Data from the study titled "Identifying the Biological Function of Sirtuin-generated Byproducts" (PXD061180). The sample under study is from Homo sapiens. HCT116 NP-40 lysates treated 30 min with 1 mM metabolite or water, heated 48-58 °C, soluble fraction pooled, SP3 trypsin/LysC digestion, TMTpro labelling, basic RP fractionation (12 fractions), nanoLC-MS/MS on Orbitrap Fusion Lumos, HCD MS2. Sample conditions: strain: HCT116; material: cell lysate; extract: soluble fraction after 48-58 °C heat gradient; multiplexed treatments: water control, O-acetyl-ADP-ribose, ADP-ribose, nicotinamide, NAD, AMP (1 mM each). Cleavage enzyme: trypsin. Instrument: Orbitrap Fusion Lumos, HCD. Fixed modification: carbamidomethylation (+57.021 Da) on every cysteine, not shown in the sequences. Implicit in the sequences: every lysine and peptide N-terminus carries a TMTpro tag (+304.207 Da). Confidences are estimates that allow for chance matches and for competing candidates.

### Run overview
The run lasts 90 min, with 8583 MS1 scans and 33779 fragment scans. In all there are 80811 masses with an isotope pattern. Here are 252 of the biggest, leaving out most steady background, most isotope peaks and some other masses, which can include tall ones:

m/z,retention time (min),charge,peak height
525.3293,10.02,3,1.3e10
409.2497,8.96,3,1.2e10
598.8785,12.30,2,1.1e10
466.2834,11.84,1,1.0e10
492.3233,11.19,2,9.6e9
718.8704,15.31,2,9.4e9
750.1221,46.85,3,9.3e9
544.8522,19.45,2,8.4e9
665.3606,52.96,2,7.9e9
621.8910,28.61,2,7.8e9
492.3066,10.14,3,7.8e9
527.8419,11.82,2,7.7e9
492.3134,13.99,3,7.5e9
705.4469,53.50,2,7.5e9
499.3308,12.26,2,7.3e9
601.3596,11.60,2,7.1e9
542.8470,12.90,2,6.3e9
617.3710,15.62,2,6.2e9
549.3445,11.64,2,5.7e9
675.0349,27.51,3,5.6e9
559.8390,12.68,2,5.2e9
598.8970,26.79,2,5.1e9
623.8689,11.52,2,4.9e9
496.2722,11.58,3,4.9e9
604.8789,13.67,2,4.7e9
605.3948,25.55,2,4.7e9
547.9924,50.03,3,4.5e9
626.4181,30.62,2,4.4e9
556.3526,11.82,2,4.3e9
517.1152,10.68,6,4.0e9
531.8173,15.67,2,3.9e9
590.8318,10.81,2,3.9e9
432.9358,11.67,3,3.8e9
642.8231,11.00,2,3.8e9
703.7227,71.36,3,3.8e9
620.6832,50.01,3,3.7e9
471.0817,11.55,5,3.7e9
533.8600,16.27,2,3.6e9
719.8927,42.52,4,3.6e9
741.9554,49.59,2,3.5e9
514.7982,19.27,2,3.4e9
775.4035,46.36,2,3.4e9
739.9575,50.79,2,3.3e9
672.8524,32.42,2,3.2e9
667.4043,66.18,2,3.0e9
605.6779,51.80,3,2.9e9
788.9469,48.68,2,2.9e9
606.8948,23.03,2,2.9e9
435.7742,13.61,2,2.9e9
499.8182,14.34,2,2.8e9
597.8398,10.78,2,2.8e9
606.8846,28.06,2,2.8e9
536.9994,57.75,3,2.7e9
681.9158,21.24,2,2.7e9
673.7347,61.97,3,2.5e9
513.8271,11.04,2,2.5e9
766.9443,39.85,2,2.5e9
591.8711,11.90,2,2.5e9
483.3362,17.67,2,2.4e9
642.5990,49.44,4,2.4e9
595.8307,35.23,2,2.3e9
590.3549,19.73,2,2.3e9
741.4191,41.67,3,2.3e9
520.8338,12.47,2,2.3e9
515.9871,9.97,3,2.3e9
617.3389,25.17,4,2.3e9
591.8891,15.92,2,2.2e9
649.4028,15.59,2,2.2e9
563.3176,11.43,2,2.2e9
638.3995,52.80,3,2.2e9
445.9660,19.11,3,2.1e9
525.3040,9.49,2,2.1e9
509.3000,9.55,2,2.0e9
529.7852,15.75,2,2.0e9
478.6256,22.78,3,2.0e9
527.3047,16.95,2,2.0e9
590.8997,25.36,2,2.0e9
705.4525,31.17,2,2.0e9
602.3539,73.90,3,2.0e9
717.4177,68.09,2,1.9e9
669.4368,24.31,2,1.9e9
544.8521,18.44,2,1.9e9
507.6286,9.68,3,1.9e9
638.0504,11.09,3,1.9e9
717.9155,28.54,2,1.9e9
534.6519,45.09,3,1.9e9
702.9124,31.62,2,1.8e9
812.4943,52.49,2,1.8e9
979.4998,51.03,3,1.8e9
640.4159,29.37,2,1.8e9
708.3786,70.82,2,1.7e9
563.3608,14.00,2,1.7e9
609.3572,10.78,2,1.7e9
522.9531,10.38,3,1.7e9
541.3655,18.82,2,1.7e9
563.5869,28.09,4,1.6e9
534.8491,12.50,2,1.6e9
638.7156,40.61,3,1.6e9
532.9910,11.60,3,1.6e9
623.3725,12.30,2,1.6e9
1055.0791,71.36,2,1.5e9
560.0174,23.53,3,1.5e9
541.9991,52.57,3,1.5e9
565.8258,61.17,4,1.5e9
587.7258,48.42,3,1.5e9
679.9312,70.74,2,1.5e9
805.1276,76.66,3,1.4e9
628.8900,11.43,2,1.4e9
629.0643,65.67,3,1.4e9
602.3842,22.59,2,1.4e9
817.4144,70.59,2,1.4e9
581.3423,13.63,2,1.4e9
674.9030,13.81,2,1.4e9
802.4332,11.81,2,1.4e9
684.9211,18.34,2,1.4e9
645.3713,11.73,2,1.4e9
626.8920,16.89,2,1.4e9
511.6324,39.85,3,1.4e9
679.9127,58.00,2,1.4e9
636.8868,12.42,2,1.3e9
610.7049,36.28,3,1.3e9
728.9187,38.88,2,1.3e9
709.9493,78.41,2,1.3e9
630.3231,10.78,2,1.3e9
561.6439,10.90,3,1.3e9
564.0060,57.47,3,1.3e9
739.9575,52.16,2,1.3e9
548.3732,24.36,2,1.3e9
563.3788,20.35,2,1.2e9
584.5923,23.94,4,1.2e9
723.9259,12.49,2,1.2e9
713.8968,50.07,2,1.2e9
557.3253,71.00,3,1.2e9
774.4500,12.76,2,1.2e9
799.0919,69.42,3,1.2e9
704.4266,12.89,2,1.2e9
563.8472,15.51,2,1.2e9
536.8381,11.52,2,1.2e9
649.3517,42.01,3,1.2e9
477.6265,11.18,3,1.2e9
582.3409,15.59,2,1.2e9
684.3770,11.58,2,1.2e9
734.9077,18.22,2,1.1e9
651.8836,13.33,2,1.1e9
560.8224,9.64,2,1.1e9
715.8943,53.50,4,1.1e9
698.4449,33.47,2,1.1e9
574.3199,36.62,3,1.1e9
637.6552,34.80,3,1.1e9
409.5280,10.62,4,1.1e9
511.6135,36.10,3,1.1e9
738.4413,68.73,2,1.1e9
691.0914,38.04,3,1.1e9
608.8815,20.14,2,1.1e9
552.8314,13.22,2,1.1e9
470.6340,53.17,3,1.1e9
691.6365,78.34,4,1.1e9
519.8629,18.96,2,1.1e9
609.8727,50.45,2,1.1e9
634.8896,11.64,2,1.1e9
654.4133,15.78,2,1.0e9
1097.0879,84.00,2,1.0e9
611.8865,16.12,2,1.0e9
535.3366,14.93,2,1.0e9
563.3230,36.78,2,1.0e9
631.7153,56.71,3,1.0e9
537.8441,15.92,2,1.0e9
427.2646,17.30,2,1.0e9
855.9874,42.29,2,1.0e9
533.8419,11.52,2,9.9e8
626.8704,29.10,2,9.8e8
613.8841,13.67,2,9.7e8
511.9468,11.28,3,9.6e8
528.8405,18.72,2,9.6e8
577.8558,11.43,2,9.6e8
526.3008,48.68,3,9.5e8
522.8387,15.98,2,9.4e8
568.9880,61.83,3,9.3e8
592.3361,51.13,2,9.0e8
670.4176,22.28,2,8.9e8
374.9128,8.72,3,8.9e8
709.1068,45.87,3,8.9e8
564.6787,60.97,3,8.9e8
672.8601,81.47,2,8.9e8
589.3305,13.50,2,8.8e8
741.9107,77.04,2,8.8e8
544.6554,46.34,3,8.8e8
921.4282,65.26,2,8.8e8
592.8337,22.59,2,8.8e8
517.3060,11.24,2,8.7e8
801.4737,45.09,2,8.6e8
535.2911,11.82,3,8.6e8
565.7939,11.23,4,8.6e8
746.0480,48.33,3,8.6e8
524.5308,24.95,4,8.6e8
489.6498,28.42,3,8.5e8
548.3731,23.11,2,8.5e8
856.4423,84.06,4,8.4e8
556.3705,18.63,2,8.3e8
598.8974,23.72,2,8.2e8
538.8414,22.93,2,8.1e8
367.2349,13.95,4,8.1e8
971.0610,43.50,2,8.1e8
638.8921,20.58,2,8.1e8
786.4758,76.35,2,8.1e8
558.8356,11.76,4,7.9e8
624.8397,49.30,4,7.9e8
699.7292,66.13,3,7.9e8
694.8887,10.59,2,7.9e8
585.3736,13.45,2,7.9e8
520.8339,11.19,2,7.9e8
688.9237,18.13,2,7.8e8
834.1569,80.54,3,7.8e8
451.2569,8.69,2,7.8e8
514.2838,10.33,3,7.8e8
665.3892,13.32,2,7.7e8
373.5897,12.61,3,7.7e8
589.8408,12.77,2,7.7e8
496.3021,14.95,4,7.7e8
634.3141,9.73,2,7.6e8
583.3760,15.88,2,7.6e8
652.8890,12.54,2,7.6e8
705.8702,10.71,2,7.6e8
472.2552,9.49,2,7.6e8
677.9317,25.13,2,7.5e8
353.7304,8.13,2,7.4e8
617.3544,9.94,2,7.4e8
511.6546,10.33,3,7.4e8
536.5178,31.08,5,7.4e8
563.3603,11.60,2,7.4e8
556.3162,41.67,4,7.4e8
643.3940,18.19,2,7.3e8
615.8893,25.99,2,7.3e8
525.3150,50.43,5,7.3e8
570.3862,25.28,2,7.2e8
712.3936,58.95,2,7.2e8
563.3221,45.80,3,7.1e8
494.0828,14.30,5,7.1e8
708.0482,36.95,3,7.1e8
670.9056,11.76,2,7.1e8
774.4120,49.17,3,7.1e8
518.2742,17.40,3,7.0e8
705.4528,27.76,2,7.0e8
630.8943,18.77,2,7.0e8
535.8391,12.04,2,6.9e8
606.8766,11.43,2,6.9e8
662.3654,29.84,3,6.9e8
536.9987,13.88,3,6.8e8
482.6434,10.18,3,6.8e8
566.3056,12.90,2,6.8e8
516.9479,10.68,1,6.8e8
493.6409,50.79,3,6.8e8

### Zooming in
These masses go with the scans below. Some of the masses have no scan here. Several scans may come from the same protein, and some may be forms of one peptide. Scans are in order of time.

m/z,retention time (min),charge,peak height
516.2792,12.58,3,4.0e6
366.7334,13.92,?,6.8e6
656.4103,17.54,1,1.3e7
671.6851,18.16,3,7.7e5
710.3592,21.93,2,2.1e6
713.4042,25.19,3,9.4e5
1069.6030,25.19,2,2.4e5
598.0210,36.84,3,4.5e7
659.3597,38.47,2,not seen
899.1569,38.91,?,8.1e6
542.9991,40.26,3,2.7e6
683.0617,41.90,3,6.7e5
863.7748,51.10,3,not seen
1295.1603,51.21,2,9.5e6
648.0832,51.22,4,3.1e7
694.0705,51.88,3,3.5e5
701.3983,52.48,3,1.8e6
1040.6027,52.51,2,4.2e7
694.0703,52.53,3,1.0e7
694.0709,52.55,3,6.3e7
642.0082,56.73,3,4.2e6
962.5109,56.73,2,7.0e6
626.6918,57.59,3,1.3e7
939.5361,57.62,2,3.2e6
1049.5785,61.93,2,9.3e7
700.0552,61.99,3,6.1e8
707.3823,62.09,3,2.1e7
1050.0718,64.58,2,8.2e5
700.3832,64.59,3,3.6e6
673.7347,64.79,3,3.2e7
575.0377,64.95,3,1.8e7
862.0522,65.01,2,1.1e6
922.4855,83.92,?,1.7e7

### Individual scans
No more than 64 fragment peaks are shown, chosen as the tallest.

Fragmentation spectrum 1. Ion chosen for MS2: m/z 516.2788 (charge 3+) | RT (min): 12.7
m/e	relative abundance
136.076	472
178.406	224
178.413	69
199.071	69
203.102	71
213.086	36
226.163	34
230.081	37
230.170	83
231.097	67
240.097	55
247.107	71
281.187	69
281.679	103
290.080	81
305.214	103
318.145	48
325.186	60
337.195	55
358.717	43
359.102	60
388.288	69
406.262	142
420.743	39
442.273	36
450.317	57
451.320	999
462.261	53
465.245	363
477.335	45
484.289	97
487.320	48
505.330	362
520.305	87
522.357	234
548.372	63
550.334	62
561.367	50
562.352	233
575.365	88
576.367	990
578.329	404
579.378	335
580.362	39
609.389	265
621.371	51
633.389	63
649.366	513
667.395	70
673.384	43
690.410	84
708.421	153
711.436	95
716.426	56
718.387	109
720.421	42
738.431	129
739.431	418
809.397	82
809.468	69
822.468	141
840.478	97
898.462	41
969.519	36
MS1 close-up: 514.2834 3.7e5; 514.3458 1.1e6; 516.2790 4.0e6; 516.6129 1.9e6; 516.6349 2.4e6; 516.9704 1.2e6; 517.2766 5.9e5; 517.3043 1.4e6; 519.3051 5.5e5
Top candidate: CLACESAK
Estimated confidence: high
What each peak is:
y1^2+: 226.163
cleaved tag: 305.214
y1: 451.320
b1: 465.245
y2-NH3: 505.330
y2: 522.357
a2: 550.334
b2: 578.329
y3: 609.389
a3: 621.371
b3: 649.366
y4-H2O: 720.421
y4: 738.431
b4: 809.397
y5: 898.462

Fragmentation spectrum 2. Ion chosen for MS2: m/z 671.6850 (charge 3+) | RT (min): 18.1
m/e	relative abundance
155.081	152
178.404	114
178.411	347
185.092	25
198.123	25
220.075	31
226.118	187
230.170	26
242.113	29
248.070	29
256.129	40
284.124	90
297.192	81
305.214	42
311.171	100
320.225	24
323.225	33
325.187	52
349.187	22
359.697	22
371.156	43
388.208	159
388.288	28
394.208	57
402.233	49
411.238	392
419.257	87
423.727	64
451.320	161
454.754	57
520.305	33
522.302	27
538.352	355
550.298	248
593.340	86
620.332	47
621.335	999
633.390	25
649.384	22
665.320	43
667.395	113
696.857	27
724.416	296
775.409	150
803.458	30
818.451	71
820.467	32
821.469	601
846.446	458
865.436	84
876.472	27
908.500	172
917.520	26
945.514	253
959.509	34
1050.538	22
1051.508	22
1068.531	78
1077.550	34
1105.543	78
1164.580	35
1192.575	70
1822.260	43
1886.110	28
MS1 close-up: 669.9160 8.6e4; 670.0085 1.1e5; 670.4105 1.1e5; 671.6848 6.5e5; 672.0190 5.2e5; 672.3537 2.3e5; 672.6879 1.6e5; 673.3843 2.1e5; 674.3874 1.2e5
Top candidate: NMAPGAVCSPGESK
Estimated confidence: high
What each peak is:
int PG: 155.081
int SP: 185.092
int CS-CO: 220.075
int APG: 226.118
int SPG: 242.113
int CS: 248.070
int PGE: 284.124
cleaved tag: 305.214
int PGAV: 325.187
int SPGE: 371.156
y5-H2O^2+: 402.233
y5^2+: 411.238
b1: 419.257
y1: 451.320
y6^2+: 454.754
a2: 522.302
y2: 538.352
b2: 550.298
a3: 593.340
b3: 621.335
y3-H2O: 649.384
y3: 667.395
y11^2+: 696.857
y4: 724.416
b5: 775.409
y5-H2O: 803.458
a6: 818.451
y5: 821.469
b6: 846.446
y6: 908.500
a7: 917.520
b7: 945.514
y7-NH3: 1051.508
y7: 1068.531
a8: 1077.550
b8: 1105.543
a9: 1164.580
b9: 1192.575

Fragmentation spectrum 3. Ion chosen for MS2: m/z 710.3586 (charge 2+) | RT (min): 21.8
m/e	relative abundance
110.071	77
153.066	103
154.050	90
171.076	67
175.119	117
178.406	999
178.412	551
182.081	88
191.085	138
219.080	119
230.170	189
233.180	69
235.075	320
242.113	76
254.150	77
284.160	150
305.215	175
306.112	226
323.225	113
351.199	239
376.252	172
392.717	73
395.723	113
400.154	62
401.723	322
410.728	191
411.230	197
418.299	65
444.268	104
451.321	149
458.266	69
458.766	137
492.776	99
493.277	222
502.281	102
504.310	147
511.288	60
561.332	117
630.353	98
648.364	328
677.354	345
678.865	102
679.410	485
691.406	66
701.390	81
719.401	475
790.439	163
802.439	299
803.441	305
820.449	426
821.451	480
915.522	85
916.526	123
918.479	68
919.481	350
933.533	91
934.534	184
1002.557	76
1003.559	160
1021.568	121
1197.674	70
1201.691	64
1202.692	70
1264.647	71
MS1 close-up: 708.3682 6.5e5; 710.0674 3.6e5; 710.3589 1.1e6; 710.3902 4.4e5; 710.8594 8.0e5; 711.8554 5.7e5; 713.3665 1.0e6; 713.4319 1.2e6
Top candidate: AGAGSATLSM[Oxidation]AY
Estimated confidence: high
What each peak is:
y1: 182.081
cleaved tag: 305.215
int SM[Oxidation]A: 306.112
b1: 376.252
y3: 400.154
b3: 504.310
b4: 561.332
b5-H2O: 630.353
b5: 648.364
a6: 691.406
b6-H2O: 701.390
b6: 719.401
b7-H2O: 802.439
b7-H2O M+1: 803.441
b7: 820.449
b8-H2O: 915.522
b8: 933.533
b9-H2O: 1002.557

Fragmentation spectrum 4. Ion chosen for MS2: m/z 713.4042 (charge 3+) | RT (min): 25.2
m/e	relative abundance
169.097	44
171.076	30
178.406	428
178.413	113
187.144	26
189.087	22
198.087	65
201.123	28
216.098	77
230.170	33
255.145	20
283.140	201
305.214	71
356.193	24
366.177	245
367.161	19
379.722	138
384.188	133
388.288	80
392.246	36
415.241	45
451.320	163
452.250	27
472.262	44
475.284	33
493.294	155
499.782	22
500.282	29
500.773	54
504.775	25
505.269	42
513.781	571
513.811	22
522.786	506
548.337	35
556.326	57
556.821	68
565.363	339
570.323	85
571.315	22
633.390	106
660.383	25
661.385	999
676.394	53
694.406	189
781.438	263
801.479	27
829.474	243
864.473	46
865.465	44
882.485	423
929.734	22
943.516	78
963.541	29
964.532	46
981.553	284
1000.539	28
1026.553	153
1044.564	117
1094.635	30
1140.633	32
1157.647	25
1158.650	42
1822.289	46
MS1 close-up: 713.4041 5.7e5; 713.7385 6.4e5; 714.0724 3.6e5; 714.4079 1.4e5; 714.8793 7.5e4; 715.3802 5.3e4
Top candidate: STPAPANTIVTSENK
Estimated confidence: high
What each peak is:
int PA: 169.097
int TS-H2O: 171.076
int TS: 189.087
int NT-H2O: 198.087
int VT: 201.123
int NT: 216.098
int PAN: 283.140
cleaved tag: 305.214
int PANT: 384.188
b1: 392.246
y1: 451.320
b2-H2O: 475.284
b2: 493.294
y2-NH3: 548.337
y2: 565.363
a4: 633.390
b4: 661.385
y3-H2O: 676.394
y3: 694.406
y4: 781.438
a6: 801.479
b6: 829.474
y5-H2O: 864.473
y5-NH3: 865.465
y5: 882.485
b7: 943.516
y6-H2O: 963.541
y6-NH3: 964.532
y6: 981.553
b8-H2O: 1026.553
b8: 1044.564
y7: 1094.635
b9: 1157.647

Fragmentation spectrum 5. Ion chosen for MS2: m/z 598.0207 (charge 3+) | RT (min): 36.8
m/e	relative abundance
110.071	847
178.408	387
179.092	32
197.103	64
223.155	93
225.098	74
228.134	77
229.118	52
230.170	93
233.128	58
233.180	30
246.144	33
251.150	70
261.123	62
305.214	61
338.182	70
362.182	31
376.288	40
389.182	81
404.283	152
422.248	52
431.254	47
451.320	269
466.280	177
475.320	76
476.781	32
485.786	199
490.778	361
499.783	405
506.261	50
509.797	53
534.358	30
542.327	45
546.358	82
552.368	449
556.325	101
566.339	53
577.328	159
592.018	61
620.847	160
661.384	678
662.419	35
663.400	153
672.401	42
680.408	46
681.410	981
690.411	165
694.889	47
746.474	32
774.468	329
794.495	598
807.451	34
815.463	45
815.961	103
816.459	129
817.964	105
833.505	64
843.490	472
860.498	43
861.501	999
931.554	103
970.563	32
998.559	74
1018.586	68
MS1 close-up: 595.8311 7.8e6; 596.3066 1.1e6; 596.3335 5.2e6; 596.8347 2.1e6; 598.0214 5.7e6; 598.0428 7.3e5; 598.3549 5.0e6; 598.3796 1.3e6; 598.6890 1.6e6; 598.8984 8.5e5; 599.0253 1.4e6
Top candidate: VAADLSHIETK
Estimated confidence: high
What each peak is:
immonium H: 110.071
int SH-CO: 197.103
int HI-CO: 223.155
int SH: 225.098
int DL: 229.118
int HI: 251.150
cleaved tag: 305.214
int LSH: 338.182
a1: 376.288
b1: 404.283
y1: 451.320
y5^2+: 466.280
b2: 475.320
b7-H2O^2+: 490.778
b7^2+: 499.783
y6^2+: 509.797
y2-H2O: 534.358
b3: 546.358
y2: 552.368
b8^2+: 556.325
y7^2+: 566.339
precursor-H2O^3+: 592.018
b9^2+: 620.847
b4: 661.384
y3-H2O: 663.400
y3: 681.410
y10^2+: 694.889
a5: 746.474
b5: 774.468
y4: 794.495
a6: 833.505
b6-H2O: 843.490
b6: 861.501
y5: 931.554
a7: 970.563
b7: 998.559
y6: 1018.586

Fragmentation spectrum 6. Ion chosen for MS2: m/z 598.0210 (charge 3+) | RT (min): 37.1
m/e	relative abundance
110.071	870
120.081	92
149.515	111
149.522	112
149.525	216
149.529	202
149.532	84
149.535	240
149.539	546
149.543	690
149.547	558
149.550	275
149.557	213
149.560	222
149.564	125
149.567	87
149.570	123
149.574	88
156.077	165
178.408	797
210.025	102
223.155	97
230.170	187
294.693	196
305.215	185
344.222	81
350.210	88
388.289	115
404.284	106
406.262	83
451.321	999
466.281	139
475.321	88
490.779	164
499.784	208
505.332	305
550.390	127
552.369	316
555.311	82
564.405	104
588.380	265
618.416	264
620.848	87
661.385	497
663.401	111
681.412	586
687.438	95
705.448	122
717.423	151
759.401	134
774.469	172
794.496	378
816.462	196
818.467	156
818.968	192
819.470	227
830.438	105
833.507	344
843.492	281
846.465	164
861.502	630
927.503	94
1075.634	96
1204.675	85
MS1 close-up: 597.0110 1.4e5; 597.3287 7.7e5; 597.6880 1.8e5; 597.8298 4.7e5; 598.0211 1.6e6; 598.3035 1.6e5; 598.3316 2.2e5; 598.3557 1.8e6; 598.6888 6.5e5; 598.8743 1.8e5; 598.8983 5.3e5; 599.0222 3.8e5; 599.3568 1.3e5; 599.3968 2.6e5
Same precursor as scan 5 and at about the same time. The peaks in common include that scan's b6, b7^2+, b9^2+, y1, y2, y3, y4 and y5^2+.
Top candidate: VAADLSHIETK
Estimated confidence: high
What each peak is:
immonium H: 110.071
cleaved tag: 305.215
b1: 404.284
y1: 451.321
y5^2+: 466.281
b2: 475.321
b7-H2O^2+: 490.779
b7^2+: 499.784
y2: 552.369
b9^2+: 620.848
b4: 661.385
y3-H2O: 663.401
y3: 681.412
b5: 774.469
y4: 794.496
a6: 833.507
b6-H2O: 843.492
b6: 861.502

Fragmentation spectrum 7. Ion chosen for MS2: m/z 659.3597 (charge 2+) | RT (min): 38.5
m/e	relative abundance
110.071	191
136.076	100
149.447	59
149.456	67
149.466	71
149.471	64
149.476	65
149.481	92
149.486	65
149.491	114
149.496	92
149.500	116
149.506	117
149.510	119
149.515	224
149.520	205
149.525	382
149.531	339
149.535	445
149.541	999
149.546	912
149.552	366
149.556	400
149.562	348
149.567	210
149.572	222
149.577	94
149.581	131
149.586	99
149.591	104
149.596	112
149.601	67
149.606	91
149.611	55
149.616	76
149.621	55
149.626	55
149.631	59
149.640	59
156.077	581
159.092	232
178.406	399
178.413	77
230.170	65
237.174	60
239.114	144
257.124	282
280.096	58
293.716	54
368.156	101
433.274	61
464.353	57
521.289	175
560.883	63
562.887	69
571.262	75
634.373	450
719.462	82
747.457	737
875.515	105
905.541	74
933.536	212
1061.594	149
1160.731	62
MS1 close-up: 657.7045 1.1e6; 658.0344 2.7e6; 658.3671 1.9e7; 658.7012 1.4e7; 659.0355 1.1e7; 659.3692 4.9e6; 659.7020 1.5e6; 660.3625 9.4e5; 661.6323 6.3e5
Top candidate: SELLWQTH
Estimated confidence: high
What each peak is:
immonium H: 110.071
y1: 156.077
immonium W: 159.092
y2-H2O: 239.114
y2: 257.124
y3-NH3: 368.156
b2: 521.289
y4: 571.262
b3: 634.373
a4: 719.462
b4: 747.457
a5: 905.541
b5: 933.536
b6: 1061.594

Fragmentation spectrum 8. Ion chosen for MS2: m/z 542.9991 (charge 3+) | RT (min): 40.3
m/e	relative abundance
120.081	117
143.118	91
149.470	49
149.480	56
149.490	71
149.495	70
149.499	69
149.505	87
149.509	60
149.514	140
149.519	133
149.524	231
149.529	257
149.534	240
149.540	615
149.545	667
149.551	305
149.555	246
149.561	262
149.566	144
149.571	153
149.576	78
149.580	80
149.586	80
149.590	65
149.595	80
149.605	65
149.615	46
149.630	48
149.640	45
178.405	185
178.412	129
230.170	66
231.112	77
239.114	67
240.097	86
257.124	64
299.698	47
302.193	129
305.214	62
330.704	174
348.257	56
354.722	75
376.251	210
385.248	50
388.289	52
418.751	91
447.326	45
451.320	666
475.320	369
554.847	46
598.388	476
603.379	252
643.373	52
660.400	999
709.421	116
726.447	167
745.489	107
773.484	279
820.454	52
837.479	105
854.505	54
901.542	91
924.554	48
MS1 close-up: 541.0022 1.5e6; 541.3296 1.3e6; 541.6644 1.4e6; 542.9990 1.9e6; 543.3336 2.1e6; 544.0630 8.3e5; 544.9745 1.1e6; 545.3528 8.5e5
Top candidate: AVQGLQQFK
Estimated confidence: high
What each peak is:
immonium F: 120.081
int QQ: 257.124
y2^2+: 299.698
cleaved tag: 305.214
a1: 348.257
b1: 376.251
a2: 447.326
y1: 451.320
b2: 475.320
y2: 598.388
b3: 603.379
b4-NH3: 643.373
b4: 660.400
y3-NH3: 709.421
y3: 726.447
a5: 745.489
b5: 773.484
y4-NH3: 837.479
y4: 854.505
b6: 901.542

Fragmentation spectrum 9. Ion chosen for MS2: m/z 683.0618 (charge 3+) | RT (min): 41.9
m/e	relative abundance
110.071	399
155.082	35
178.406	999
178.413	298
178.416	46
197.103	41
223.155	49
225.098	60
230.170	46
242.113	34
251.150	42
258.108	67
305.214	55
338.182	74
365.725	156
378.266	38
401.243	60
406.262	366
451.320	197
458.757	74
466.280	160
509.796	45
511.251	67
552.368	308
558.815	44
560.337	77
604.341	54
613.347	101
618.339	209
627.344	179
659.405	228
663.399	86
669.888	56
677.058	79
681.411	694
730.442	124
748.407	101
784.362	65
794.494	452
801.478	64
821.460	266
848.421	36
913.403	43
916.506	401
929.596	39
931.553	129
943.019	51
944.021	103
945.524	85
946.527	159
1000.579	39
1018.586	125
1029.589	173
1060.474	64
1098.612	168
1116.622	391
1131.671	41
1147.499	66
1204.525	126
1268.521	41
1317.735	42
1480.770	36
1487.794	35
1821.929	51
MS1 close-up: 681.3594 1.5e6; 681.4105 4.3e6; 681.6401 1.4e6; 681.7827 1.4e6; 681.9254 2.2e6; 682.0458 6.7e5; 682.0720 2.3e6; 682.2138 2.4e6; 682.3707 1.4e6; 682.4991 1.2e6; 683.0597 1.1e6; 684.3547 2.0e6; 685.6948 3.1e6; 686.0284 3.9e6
Against scan 6, this peptide measures about 255.12 Da heavier. Shared peaks include that scan's y1, y2, y3, y4 and y5^2+. Shifted by that mass: that scan's b1 to 659.405 (b4 here), b2 to 730.442 (b5 here), b4 to 916.506 (b7 here), b5 to 1029.589 (b8 here), b6 to 1116.622 (b9 here).
Top candidate: TPGVAADLSHIETK
Estimated confidence: high
What each peak is:
immonium H: 110.071
int PG: 155.082
int SH-CO: 197.103
int HI-CO: 223.155
int SH: 225.098
int HI: 251.150
int AAD: 258.108
cleaved tag: 305.214
int LSH: 338.182
a1: 378.266
b1: 406.262
y1: 451.320
y5^2+: 466.280
y6^2+: 509.796
int PGVAAD: 511.251
y2: 552.368
b3: 560.337
b10-H2O^2+: 618.339
b10^2+: 627.344
b4: 659.405
y3-H2O: 663.399
precursor-H2O^3+: 677.058
y3: 681.411
b5: 730.442
b12^2+: 748.407
y4: 794.494
b6: 801.478
y13^2+: 821.460
b7: 916.506
y5: 931.553
y6-H2O: 1000.579
y6: 1018.586
b8: 1029.589
b9-H2O: 1098.612
b9: 1116.622
y7: 1131.671
y9: 1317.735

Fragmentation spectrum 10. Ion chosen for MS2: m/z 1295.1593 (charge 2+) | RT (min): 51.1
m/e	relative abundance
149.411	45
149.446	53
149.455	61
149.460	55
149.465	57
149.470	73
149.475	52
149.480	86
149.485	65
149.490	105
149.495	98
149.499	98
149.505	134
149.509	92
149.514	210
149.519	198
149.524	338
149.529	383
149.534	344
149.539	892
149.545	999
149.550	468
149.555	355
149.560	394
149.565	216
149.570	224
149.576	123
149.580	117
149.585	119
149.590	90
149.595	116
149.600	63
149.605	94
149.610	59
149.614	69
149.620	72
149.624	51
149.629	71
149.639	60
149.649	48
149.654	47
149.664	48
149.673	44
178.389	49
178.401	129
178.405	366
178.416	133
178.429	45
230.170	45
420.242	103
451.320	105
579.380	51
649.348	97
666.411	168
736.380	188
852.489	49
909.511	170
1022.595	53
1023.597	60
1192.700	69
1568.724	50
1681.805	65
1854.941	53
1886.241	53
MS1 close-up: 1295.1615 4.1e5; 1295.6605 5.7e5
Top candidate: DTQSPSTCSEGLLGWSQK
Estimated confidence: fairly high
What each peak is:
b1: 420.242
y1: 451.320
y2: 579.380
b3: 649.348
y3: 666.411
b4: 736.380
y4: 852.489
y5: 909.511
y6: 1022.595
y6 M+1: 1023.597
y8: 1192.700

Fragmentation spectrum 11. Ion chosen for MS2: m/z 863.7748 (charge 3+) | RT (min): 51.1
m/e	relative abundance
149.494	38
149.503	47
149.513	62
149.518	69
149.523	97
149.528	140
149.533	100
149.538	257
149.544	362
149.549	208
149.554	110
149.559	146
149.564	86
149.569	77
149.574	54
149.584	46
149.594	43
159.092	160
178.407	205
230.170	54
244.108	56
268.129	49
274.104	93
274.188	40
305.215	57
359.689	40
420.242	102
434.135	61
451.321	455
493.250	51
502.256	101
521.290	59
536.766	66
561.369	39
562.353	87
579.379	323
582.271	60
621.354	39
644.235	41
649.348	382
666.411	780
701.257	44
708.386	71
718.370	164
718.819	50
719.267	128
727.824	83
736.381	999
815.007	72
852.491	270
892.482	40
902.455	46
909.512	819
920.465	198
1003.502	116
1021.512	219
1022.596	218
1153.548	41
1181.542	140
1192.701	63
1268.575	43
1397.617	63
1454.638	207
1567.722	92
Same neutral mass as scan 10, in a different charge state and at about the same time. Shared peaks include that scan's b4, y1, y2, y3, y4, y5, y6 and y8.
Top candidate: DTQSPSTCSEGLLGWSQK
Estimated confidence: high
What each peak is:
immonium W: 159.092
int GW: 244.108
int SEG: 274.104
cleaved tag: 305.215
b1: 420.242
int CSEG: 434.135
y1: 451.321
b2: 521.290
y2-H2O: 561.369
y2-NH3: 562.353
y2: 579.379
a3: 621.354
b3: 649.348
y3: 666.411
a4: 708.386
b4-H2O: 718.370
b4: 736.381
y4: 852.491
y5-NH3: 892.482
b6-H2O: 902.455
y5: 909.512
b6: 920.465
b7-H2O: 1003.502
b7: 1021.512
y6: 1022.596
a8: 1153.548
b8: 1181.542
y8: 1192.701
b9: 1268.575
b10: 1397.617
b11: 1454.638
b12: 1567.722

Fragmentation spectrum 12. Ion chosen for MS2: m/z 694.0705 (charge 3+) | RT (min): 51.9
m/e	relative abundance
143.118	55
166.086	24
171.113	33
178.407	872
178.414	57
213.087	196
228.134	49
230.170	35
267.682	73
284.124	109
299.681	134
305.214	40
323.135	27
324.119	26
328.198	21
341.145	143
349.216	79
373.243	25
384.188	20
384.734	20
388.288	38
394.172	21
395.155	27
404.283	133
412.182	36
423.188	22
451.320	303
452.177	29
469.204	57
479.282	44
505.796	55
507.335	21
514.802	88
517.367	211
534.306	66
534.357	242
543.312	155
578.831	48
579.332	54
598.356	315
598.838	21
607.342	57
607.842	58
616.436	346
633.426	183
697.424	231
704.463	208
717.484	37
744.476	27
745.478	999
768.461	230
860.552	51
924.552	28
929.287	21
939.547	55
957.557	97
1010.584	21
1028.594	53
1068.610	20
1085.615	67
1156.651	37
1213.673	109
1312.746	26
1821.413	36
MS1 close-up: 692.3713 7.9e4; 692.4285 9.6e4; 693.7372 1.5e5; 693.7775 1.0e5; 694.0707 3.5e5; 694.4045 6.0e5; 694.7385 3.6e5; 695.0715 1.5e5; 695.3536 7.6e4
Top candidate: VLVEPDAGAGVAVM[Oxidation]K
Estimated confidence: high
What each peak is:
int VA-CO: 143.118
int VA: 171.113
int PD: 213.087
int AGV: 228.134
y2-CH4SO^2+: 267.682
int PDA: 284.124
y2^2+: 299.681
cleaved tag: 305.214
int PDAG: 341.145
y3^2+: 349.216
y4^2+: 384.734
b1: 404.283
int PDAGA: 412.182
y1: 451.320
int PDAGAG: 469.204
b2: 517.367
y2-CH4SO: 534.357
y2: 598.356
b3: 616.436
y3-CH4SO: 633.426
y3: 697.424
y4-CH4SO: 704.463
a4: 717.484
b4: 745.478
y4: 768.461
y6-CH4SO: 860.552
y6: 924.552
b6-H2O: 939.547
b6: 957.557
b7-H2O: 1010.584
b7: 1028.594
b8: 1085.615
b9: 1156.651
b10: 1213.673
b11: 1312.746

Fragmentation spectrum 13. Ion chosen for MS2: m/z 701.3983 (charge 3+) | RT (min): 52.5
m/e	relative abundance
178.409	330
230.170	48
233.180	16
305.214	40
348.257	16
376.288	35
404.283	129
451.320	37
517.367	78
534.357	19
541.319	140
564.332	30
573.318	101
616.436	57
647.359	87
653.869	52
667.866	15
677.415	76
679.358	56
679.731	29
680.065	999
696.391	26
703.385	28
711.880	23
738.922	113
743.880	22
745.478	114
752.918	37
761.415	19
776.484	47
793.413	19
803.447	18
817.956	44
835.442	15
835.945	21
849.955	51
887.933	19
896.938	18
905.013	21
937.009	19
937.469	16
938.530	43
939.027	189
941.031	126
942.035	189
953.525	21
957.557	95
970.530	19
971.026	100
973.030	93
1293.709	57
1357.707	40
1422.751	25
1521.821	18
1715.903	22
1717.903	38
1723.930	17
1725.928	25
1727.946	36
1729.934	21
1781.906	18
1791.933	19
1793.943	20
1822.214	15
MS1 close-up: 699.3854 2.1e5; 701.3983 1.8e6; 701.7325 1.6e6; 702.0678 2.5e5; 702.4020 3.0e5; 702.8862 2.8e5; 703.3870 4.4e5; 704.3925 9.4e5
Top candidate: not identified

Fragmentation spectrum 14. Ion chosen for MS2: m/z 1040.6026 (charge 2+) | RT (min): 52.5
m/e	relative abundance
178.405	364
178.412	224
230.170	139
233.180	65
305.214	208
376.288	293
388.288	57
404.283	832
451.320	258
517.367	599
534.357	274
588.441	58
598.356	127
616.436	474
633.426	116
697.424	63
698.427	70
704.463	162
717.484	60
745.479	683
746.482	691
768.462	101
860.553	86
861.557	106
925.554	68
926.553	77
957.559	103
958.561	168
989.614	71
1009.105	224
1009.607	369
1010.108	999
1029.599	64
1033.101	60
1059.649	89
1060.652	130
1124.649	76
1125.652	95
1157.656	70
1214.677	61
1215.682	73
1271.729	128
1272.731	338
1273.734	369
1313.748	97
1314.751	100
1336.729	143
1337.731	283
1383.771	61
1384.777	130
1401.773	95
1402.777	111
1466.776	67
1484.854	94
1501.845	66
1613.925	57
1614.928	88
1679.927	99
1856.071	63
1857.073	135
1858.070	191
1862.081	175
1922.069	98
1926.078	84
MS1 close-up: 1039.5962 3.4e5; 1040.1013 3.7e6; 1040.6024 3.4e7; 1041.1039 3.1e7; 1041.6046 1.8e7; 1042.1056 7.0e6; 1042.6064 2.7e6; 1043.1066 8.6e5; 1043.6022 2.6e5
The same neutral mass as scan 12, at another charge. The peaks in common include scan 12's b2, b3, b4, b6, y1, y2, y3 and y4.
Top candidate: VLVEPDAGAGVAVM[Oxidation]K
Estimated confidence: high
What each peak is:
cleaved tag: 305.214
a1: 376.288
b1: 404.283
y1: 451.320
b2: 517.367
y2-CH4SO: 534.357
a3: 588.441
y2: 598.356
b3: 616.436
y3-CH4SO: 633.426
y3: 697.424
y4-CH4SO: 704.463
a4: 717.484
b4: 745.479
y4: 768.462
y6-CH4SO: 860.553
b6: 957.559
y9-CH4SO: 1059.649
y11-CH4SO: 1271.729
b12: 1383.771

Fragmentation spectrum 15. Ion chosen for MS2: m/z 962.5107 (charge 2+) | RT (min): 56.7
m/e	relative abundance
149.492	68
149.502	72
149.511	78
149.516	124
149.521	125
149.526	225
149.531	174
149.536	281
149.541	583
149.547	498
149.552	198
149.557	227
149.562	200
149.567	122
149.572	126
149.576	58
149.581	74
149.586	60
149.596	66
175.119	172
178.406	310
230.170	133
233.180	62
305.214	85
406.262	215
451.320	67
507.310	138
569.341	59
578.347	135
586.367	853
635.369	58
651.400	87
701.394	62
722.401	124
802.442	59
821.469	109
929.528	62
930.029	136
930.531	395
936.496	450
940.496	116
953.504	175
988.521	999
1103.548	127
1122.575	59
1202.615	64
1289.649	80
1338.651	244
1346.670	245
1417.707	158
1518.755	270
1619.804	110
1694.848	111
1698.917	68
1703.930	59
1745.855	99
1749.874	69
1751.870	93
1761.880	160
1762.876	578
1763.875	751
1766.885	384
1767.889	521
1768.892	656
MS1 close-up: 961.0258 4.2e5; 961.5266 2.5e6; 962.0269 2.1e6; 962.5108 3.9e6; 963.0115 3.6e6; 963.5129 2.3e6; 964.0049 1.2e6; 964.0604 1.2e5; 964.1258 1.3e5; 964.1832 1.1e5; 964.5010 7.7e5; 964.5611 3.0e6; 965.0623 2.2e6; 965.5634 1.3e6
Top candidate: TTAGSVDWTDQLGLR
Estimated confidence: high
What each peak is:
y1: 175.119
cleaved tag: 305.214
b1: 406.262
b2: 507.310
y5-NH3: 569.341
b3: 578.347
y5: 586.367
b4: 635.369
y6: 701.394
b5: 722.401
y7: 802.442
b6: 821.469
b7: 936.496
precursor-H2O^2+: 953.504
y8: 988.521
y9: 1103.548
b8: 1122.575
y10: 1202.615
y11: 1289.649
b10: 1338.651
y12: 1346.670
y13: 1417.707
y14: 1518.755

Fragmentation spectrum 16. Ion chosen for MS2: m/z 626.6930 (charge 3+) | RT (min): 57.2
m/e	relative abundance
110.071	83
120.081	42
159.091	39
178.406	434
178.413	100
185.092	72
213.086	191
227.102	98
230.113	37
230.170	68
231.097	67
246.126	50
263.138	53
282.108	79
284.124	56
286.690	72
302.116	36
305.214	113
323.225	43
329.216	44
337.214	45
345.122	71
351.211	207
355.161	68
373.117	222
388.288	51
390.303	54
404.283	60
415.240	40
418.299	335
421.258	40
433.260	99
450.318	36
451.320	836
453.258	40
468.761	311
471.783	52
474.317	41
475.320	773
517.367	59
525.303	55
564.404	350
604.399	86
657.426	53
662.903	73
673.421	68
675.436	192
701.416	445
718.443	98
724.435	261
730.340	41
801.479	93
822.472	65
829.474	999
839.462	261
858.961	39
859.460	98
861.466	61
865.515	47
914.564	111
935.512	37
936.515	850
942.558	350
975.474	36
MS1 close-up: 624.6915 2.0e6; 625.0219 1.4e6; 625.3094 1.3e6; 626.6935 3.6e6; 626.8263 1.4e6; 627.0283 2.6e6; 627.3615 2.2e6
Top candidate: LGPEQLPDCLK
Estimated confidence: high
What each peak is:
int PD-CO: 185.092
int PD: 213.086
int PE: 227.102
int GPE: 284.124
cleaved tag: 305.214
int PEQ: 355.161
int PDC: 373.117
a1: 390.303
b1: 418.299
y1: 451.320
y5^2+: 468.761
b2: 475.320
y6^2+: 525.303
y2: 564.404
a4: 673.421
b4: 701.416
y3: 724.435
a5: 801.479
b5: 829.474
y4: 839.462
a6: 914.564
y5: 936.515
b6: 942.558

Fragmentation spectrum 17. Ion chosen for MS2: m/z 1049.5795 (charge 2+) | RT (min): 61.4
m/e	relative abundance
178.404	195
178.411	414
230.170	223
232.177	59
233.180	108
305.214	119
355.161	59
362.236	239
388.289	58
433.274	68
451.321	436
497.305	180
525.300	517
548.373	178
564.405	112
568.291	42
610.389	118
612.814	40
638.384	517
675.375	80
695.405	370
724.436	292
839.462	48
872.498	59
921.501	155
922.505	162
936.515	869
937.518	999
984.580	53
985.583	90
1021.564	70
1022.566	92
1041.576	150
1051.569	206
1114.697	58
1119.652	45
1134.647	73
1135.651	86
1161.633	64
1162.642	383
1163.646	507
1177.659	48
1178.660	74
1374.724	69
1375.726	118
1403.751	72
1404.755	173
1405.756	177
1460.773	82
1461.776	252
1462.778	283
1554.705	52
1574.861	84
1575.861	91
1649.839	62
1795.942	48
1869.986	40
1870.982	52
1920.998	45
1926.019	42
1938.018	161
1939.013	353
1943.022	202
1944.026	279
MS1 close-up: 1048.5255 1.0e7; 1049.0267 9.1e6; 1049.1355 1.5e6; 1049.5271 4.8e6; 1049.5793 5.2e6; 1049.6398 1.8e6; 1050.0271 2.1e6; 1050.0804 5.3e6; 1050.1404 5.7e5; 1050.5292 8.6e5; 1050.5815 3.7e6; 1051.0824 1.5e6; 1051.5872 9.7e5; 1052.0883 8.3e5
Compared with scan 16, this peptide measures about 220.09 Da heavier. The peaks in common include that scan's y1, y2, y3, y4 and y5. Shifted by that mass: that scan's b1 to 638.384 (b3 here), b2 to 695.405 (b4 here), b4 to 921.501 (b6 here), b6 to 1162.642 (b8 here).
Top candidate: GYLGPEQLPDCLK
Estimated confidence: high
What each peak is:
cleaved tag: 305.214
int PEQ: 355.161
b1: 362.236
y1: 451.321
a2: 497.305
b2: 525.300
y2: 564.405
a3: 610.389
b3: 638.384
b4: 695.405
y3: 724.436
y4: 839.462
b6: 921.501
b6 M+1: 922.505
y5: 936.515
y5 M+1: 937.518
a8: 1134.647
a8 M+1: 1135.651
b8: 1162.642
b8 M+1: 1163.646
y7: 1177.659
b10: 1374.724
y9: 1403.751
y10: 1460.773

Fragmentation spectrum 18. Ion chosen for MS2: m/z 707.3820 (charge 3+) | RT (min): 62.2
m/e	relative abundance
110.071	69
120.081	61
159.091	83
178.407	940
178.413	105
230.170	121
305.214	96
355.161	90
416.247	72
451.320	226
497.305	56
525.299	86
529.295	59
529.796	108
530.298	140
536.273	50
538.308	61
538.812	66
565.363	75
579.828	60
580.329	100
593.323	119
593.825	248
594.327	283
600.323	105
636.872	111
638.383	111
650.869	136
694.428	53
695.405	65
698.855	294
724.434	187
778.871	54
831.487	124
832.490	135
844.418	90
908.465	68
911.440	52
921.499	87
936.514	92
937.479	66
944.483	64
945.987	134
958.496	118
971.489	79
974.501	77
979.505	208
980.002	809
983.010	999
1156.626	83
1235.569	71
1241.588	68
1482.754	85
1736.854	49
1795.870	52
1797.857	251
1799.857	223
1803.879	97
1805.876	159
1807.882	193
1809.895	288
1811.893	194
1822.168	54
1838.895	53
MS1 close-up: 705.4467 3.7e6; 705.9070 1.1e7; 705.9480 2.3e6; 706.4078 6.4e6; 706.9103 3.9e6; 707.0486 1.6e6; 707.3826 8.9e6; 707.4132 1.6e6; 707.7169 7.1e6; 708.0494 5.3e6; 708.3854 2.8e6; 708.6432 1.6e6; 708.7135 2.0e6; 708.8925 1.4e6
Top candidate: GYLGPEQLPDCLK, carrying a sodium ion in place of a proton (+21.982 Da) at an undetermined site
Estimated confidence: low
What each peak is:
cleaved tag: 305.214
y1: 451.320
a2: 497.305
b2: 525.299
y7^2+: 600.323
b3: 638.383
b4: 695.405
y3: 724.434
y4-NH3: 844.418
b6: 921.499
y5: 958.496
y10: 1482.754

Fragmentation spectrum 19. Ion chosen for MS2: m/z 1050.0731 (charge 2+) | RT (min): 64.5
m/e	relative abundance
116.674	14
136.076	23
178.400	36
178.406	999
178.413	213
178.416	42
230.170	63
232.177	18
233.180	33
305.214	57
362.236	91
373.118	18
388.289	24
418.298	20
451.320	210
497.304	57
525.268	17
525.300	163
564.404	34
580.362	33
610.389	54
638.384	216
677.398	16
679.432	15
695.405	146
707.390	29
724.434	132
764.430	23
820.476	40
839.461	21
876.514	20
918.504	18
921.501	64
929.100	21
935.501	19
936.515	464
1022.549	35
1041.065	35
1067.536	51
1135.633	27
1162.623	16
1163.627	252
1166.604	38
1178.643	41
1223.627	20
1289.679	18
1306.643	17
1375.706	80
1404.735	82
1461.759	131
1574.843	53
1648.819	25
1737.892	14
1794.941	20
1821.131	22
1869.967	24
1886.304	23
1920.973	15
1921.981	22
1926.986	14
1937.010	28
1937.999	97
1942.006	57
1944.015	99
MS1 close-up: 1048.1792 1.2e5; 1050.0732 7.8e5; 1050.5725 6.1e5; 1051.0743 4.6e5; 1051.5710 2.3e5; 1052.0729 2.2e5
Relative to scan 17, the neutral mass is about 0.99 Da heavier. The peaks in common include that scan's b3, b4, b6, y1, y2, y3, y4 and y5. Moved by the same mass: that scan's b8 to 1163.627, b10 to 1375.706, y7 to 1178.643, y9 to 1404.735, y10 to 1461.759.
Top candidate: GYLGPEQ[Deamidated]LPDCLK
Estimated confidence: fairly high
What each peak is:
immonium Y: 136.076
cleaved tag: 305.214
b1: 362.236
int PDC: 373.118
y1: 451.320
a2: 497.304
b2: 525.300
y2: 564.404
a3: 610.389
b3: 638.384
b4-H2O: 677.398
b4: 695.405
y3: 724.434
y4: 839.461
y5-H2O: 918.504
b6: 921.501
y5: 936.515
precursor-H2O^2+: 1041.065
a8: 1135.633
b8: 1163.627
y7: 1178.643
y8-H2O: 1289.679
b10: 1375.706
y9: 1404.735
y10: 1461.759
y11: 1574.843
b12: 1648.819
y12: 1737.892

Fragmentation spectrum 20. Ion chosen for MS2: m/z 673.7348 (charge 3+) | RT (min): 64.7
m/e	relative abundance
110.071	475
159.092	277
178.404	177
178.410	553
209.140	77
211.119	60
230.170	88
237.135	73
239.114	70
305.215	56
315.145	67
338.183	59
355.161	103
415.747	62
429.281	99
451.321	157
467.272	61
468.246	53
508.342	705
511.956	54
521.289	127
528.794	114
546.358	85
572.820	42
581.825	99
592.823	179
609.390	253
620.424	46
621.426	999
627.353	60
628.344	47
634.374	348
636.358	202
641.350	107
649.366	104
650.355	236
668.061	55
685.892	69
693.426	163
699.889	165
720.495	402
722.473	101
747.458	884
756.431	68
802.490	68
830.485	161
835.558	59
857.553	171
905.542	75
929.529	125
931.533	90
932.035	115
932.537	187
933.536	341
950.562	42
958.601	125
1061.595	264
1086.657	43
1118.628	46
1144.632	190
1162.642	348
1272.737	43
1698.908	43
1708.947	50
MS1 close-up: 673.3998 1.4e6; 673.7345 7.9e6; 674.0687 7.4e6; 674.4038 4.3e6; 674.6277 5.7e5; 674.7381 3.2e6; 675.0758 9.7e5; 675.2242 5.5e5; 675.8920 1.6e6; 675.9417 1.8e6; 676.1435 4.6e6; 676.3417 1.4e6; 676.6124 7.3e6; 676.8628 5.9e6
Relative to scan 7, this peptide measures about 701.48 Da heavier. Recurring here: that scan's b2, b3, b4, b5 and b6. Shifted by that mass: that scan's y1 to 857.553 (y5 here), y2 to 958.601 (y6 here), y4 to 1272.737 (y8 here).
Top candidate: SELLWQTHVLGK
Estimated confidence: high
What each peak is:
immonium H: 110.071
immonium W: 159.092
int HV-CO: 209.140
int TH-CO: 211.119
int HV: 237.135
int TH: 239.114
cleaved tag: 305.215
int WQ: 315.145
int THV: 338.183
y5^2+: 429.281
y1: 451.321
y2: 508.342
b2: 521.289
y3: 621.426
b3: 634.374
b8-H2O^2+: 641.350
b8^2+: 650.355
precursor-NH3^3+: 668.061
b9^2+: 699.889
y4: 720.495
b4: 747.458
b10^2+: 756.431
y5: 857.553
a5: 905.542
b5: 933.536
y6: 958.601
b6: 1061.595
y7: 1086.657
b7-H2O: 1144.632
b7: 1162.642
y8: 1272.737

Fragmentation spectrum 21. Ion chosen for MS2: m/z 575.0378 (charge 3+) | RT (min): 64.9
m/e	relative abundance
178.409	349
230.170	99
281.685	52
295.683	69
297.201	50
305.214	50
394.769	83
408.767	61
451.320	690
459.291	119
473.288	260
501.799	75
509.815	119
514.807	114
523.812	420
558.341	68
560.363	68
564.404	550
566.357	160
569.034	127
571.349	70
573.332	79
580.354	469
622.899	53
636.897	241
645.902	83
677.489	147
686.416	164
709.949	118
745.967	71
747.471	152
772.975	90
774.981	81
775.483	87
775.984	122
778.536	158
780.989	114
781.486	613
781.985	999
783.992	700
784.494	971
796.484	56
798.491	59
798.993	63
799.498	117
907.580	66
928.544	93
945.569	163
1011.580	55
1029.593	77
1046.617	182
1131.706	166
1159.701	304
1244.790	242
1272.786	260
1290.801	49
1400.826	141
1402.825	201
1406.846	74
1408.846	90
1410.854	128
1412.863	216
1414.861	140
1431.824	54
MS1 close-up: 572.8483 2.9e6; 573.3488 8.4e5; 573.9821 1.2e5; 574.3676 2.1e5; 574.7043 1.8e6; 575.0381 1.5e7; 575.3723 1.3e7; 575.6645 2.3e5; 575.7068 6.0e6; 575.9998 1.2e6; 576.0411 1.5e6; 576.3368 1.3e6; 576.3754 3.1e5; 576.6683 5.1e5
Top candidate: REILETLIK
Estimated confidence: high
What each peak is:
b2^2+: 295.683
cleaved tag: 305.214
b4^2+: 408.767
y1: 451.320
b5^2+: 473.288
b6-H2O^2+: 514.807
b6^2+: 523.812
y2: 564.404
precursor-H2O^3+: 569.034
b7-H2O^2+: 571.349
b2-NH3: 573.332
b7^2+: 580.354
y8-H2O^2+: 622.899
b8^2+: 636.897
y3: 677.489
b3-NH3: 686.416
y4: 778.536
b4-NH3: 799.498
y5: 907.580
b5-NH3: 928.544
b5: 945.569
b6-NH3: 1029.593
b6: 1046.617
a7: 1131.706
b7: 1159.701
y8-H2O: 1244.790
b8: 1272.786

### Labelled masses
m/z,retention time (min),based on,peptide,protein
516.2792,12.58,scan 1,CLACESAK,NUP153
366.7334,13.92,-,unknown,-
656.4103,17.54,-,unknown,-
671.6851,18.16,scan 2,NMAPGAVCSPGESK,TNKS1BP1
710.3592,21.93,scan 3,AGAGSATLSM[Oxidation]AY,MDH2
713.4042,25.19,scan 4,STPAPANTIVTSENK,NUP153
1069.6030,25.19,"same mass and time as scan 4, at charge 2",STPAPANTIVTSENK,NUP153
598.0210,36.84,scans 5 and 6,VAADLSHIETK,MDH2
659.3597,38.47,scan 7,SELLWQTH,ZNF830
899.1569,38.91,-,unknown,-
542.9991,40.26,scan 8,AVQGLQQFK,SEC63
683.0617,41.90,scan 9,TPGVAADLSHIETK,MDH2
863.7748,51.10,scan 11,DTQSPSTCSEGLLGWSQK,TNKS1BP1
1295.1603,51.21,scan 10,DTQSPSTCSEGLLGWSQK,TNKS1BP1
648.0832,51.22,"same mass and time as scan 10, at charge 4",DTQSPSTCSEGLLGWSQK,TNKS1BP1
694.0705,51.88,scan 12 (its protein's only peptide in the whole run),VLVEPDAGAGVAVM[Oxidation]K,ECI1 (rests on one peptide)
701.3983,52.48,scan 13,unknown,-
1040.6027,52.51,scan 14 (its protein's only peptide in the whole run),VLVEPDAGAGVAVM[Oxidation]K,ECI1 (rests on one peptide)
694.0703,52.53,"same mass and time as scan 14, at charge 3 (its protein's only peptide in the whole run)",VLVEPDAGAGVAVM[Oxidation]K,ECI1 (rests on one peptide)
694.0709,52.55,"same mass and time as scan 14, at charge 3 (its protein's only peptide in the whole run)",VLVEPDAGAGVAVM[Oxidation]K,ECI1 (rests on one peptide)
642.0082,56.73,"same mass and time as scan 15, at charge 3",TTAGSVDWTDQLGLR,TNKS1BP1
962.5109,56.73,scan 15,TTAGSVDWTDQLGLR,TNKS1BP1
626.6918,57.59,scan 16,LGPEQLPDCLK,MDH2
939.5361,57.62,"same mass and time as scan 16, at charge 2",LGPEQLPDCLK,MDH2
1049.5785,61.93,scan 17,GYLGPEQLPDCLK,MDH2
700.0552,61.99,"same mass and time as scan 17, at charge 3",GYLGPEQLPDCLK,MDH2
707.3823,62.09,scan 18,GYLGPEQLPDCLK + a sodium ion in place of a proton (+21.982 Da) (site open) (only a guess),"MDH2, if the peptide is right"
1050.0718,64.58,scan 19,GYLGPEQ[Deamidated]LPDCLK,MDH2
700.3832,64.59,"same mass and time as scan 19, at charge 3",GYLGPEQ[Deamidated]LPDCLK,MDH2
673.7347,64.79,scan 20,SELLWQTHVLGK,ZNF830
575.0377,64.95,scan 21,REILETLIK,GFPT1
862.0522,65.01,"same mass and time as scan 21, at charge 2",REILETLIK,GFPT1
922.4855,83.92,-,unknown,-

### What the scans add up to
- Scans 1 and 4: 2 peptides of Nuclear pore complex protein Nup153 (NUP153, P49790). These scans cover residues 871-878 and 1031-1045 of its 1475 residues.
- Scans 2, 10, 11 and 15: 3 peptides of 182 kDa tankyrase-1-binding protein (TNKS1BP1, Q9C0C2). These scans cover residues 709-726, 1154-1168 and 1289-1302 of its 1729 residues.
- Scans 3, 5, 6, 9, 16, 17 and 19: 5 peptides of Malate dehydrogenase, mitochondrial (MDH2, P40926). These scans cover residues 61-74, 79-91 and 242-253 of its 338 residues. Scan 18 may belong here too.
- Scans 7 and 20: 2 peptides of Zinc finger protein 830 (ZNF830, Q96NB3). These scans cover residues 62-73 of its 372 residues.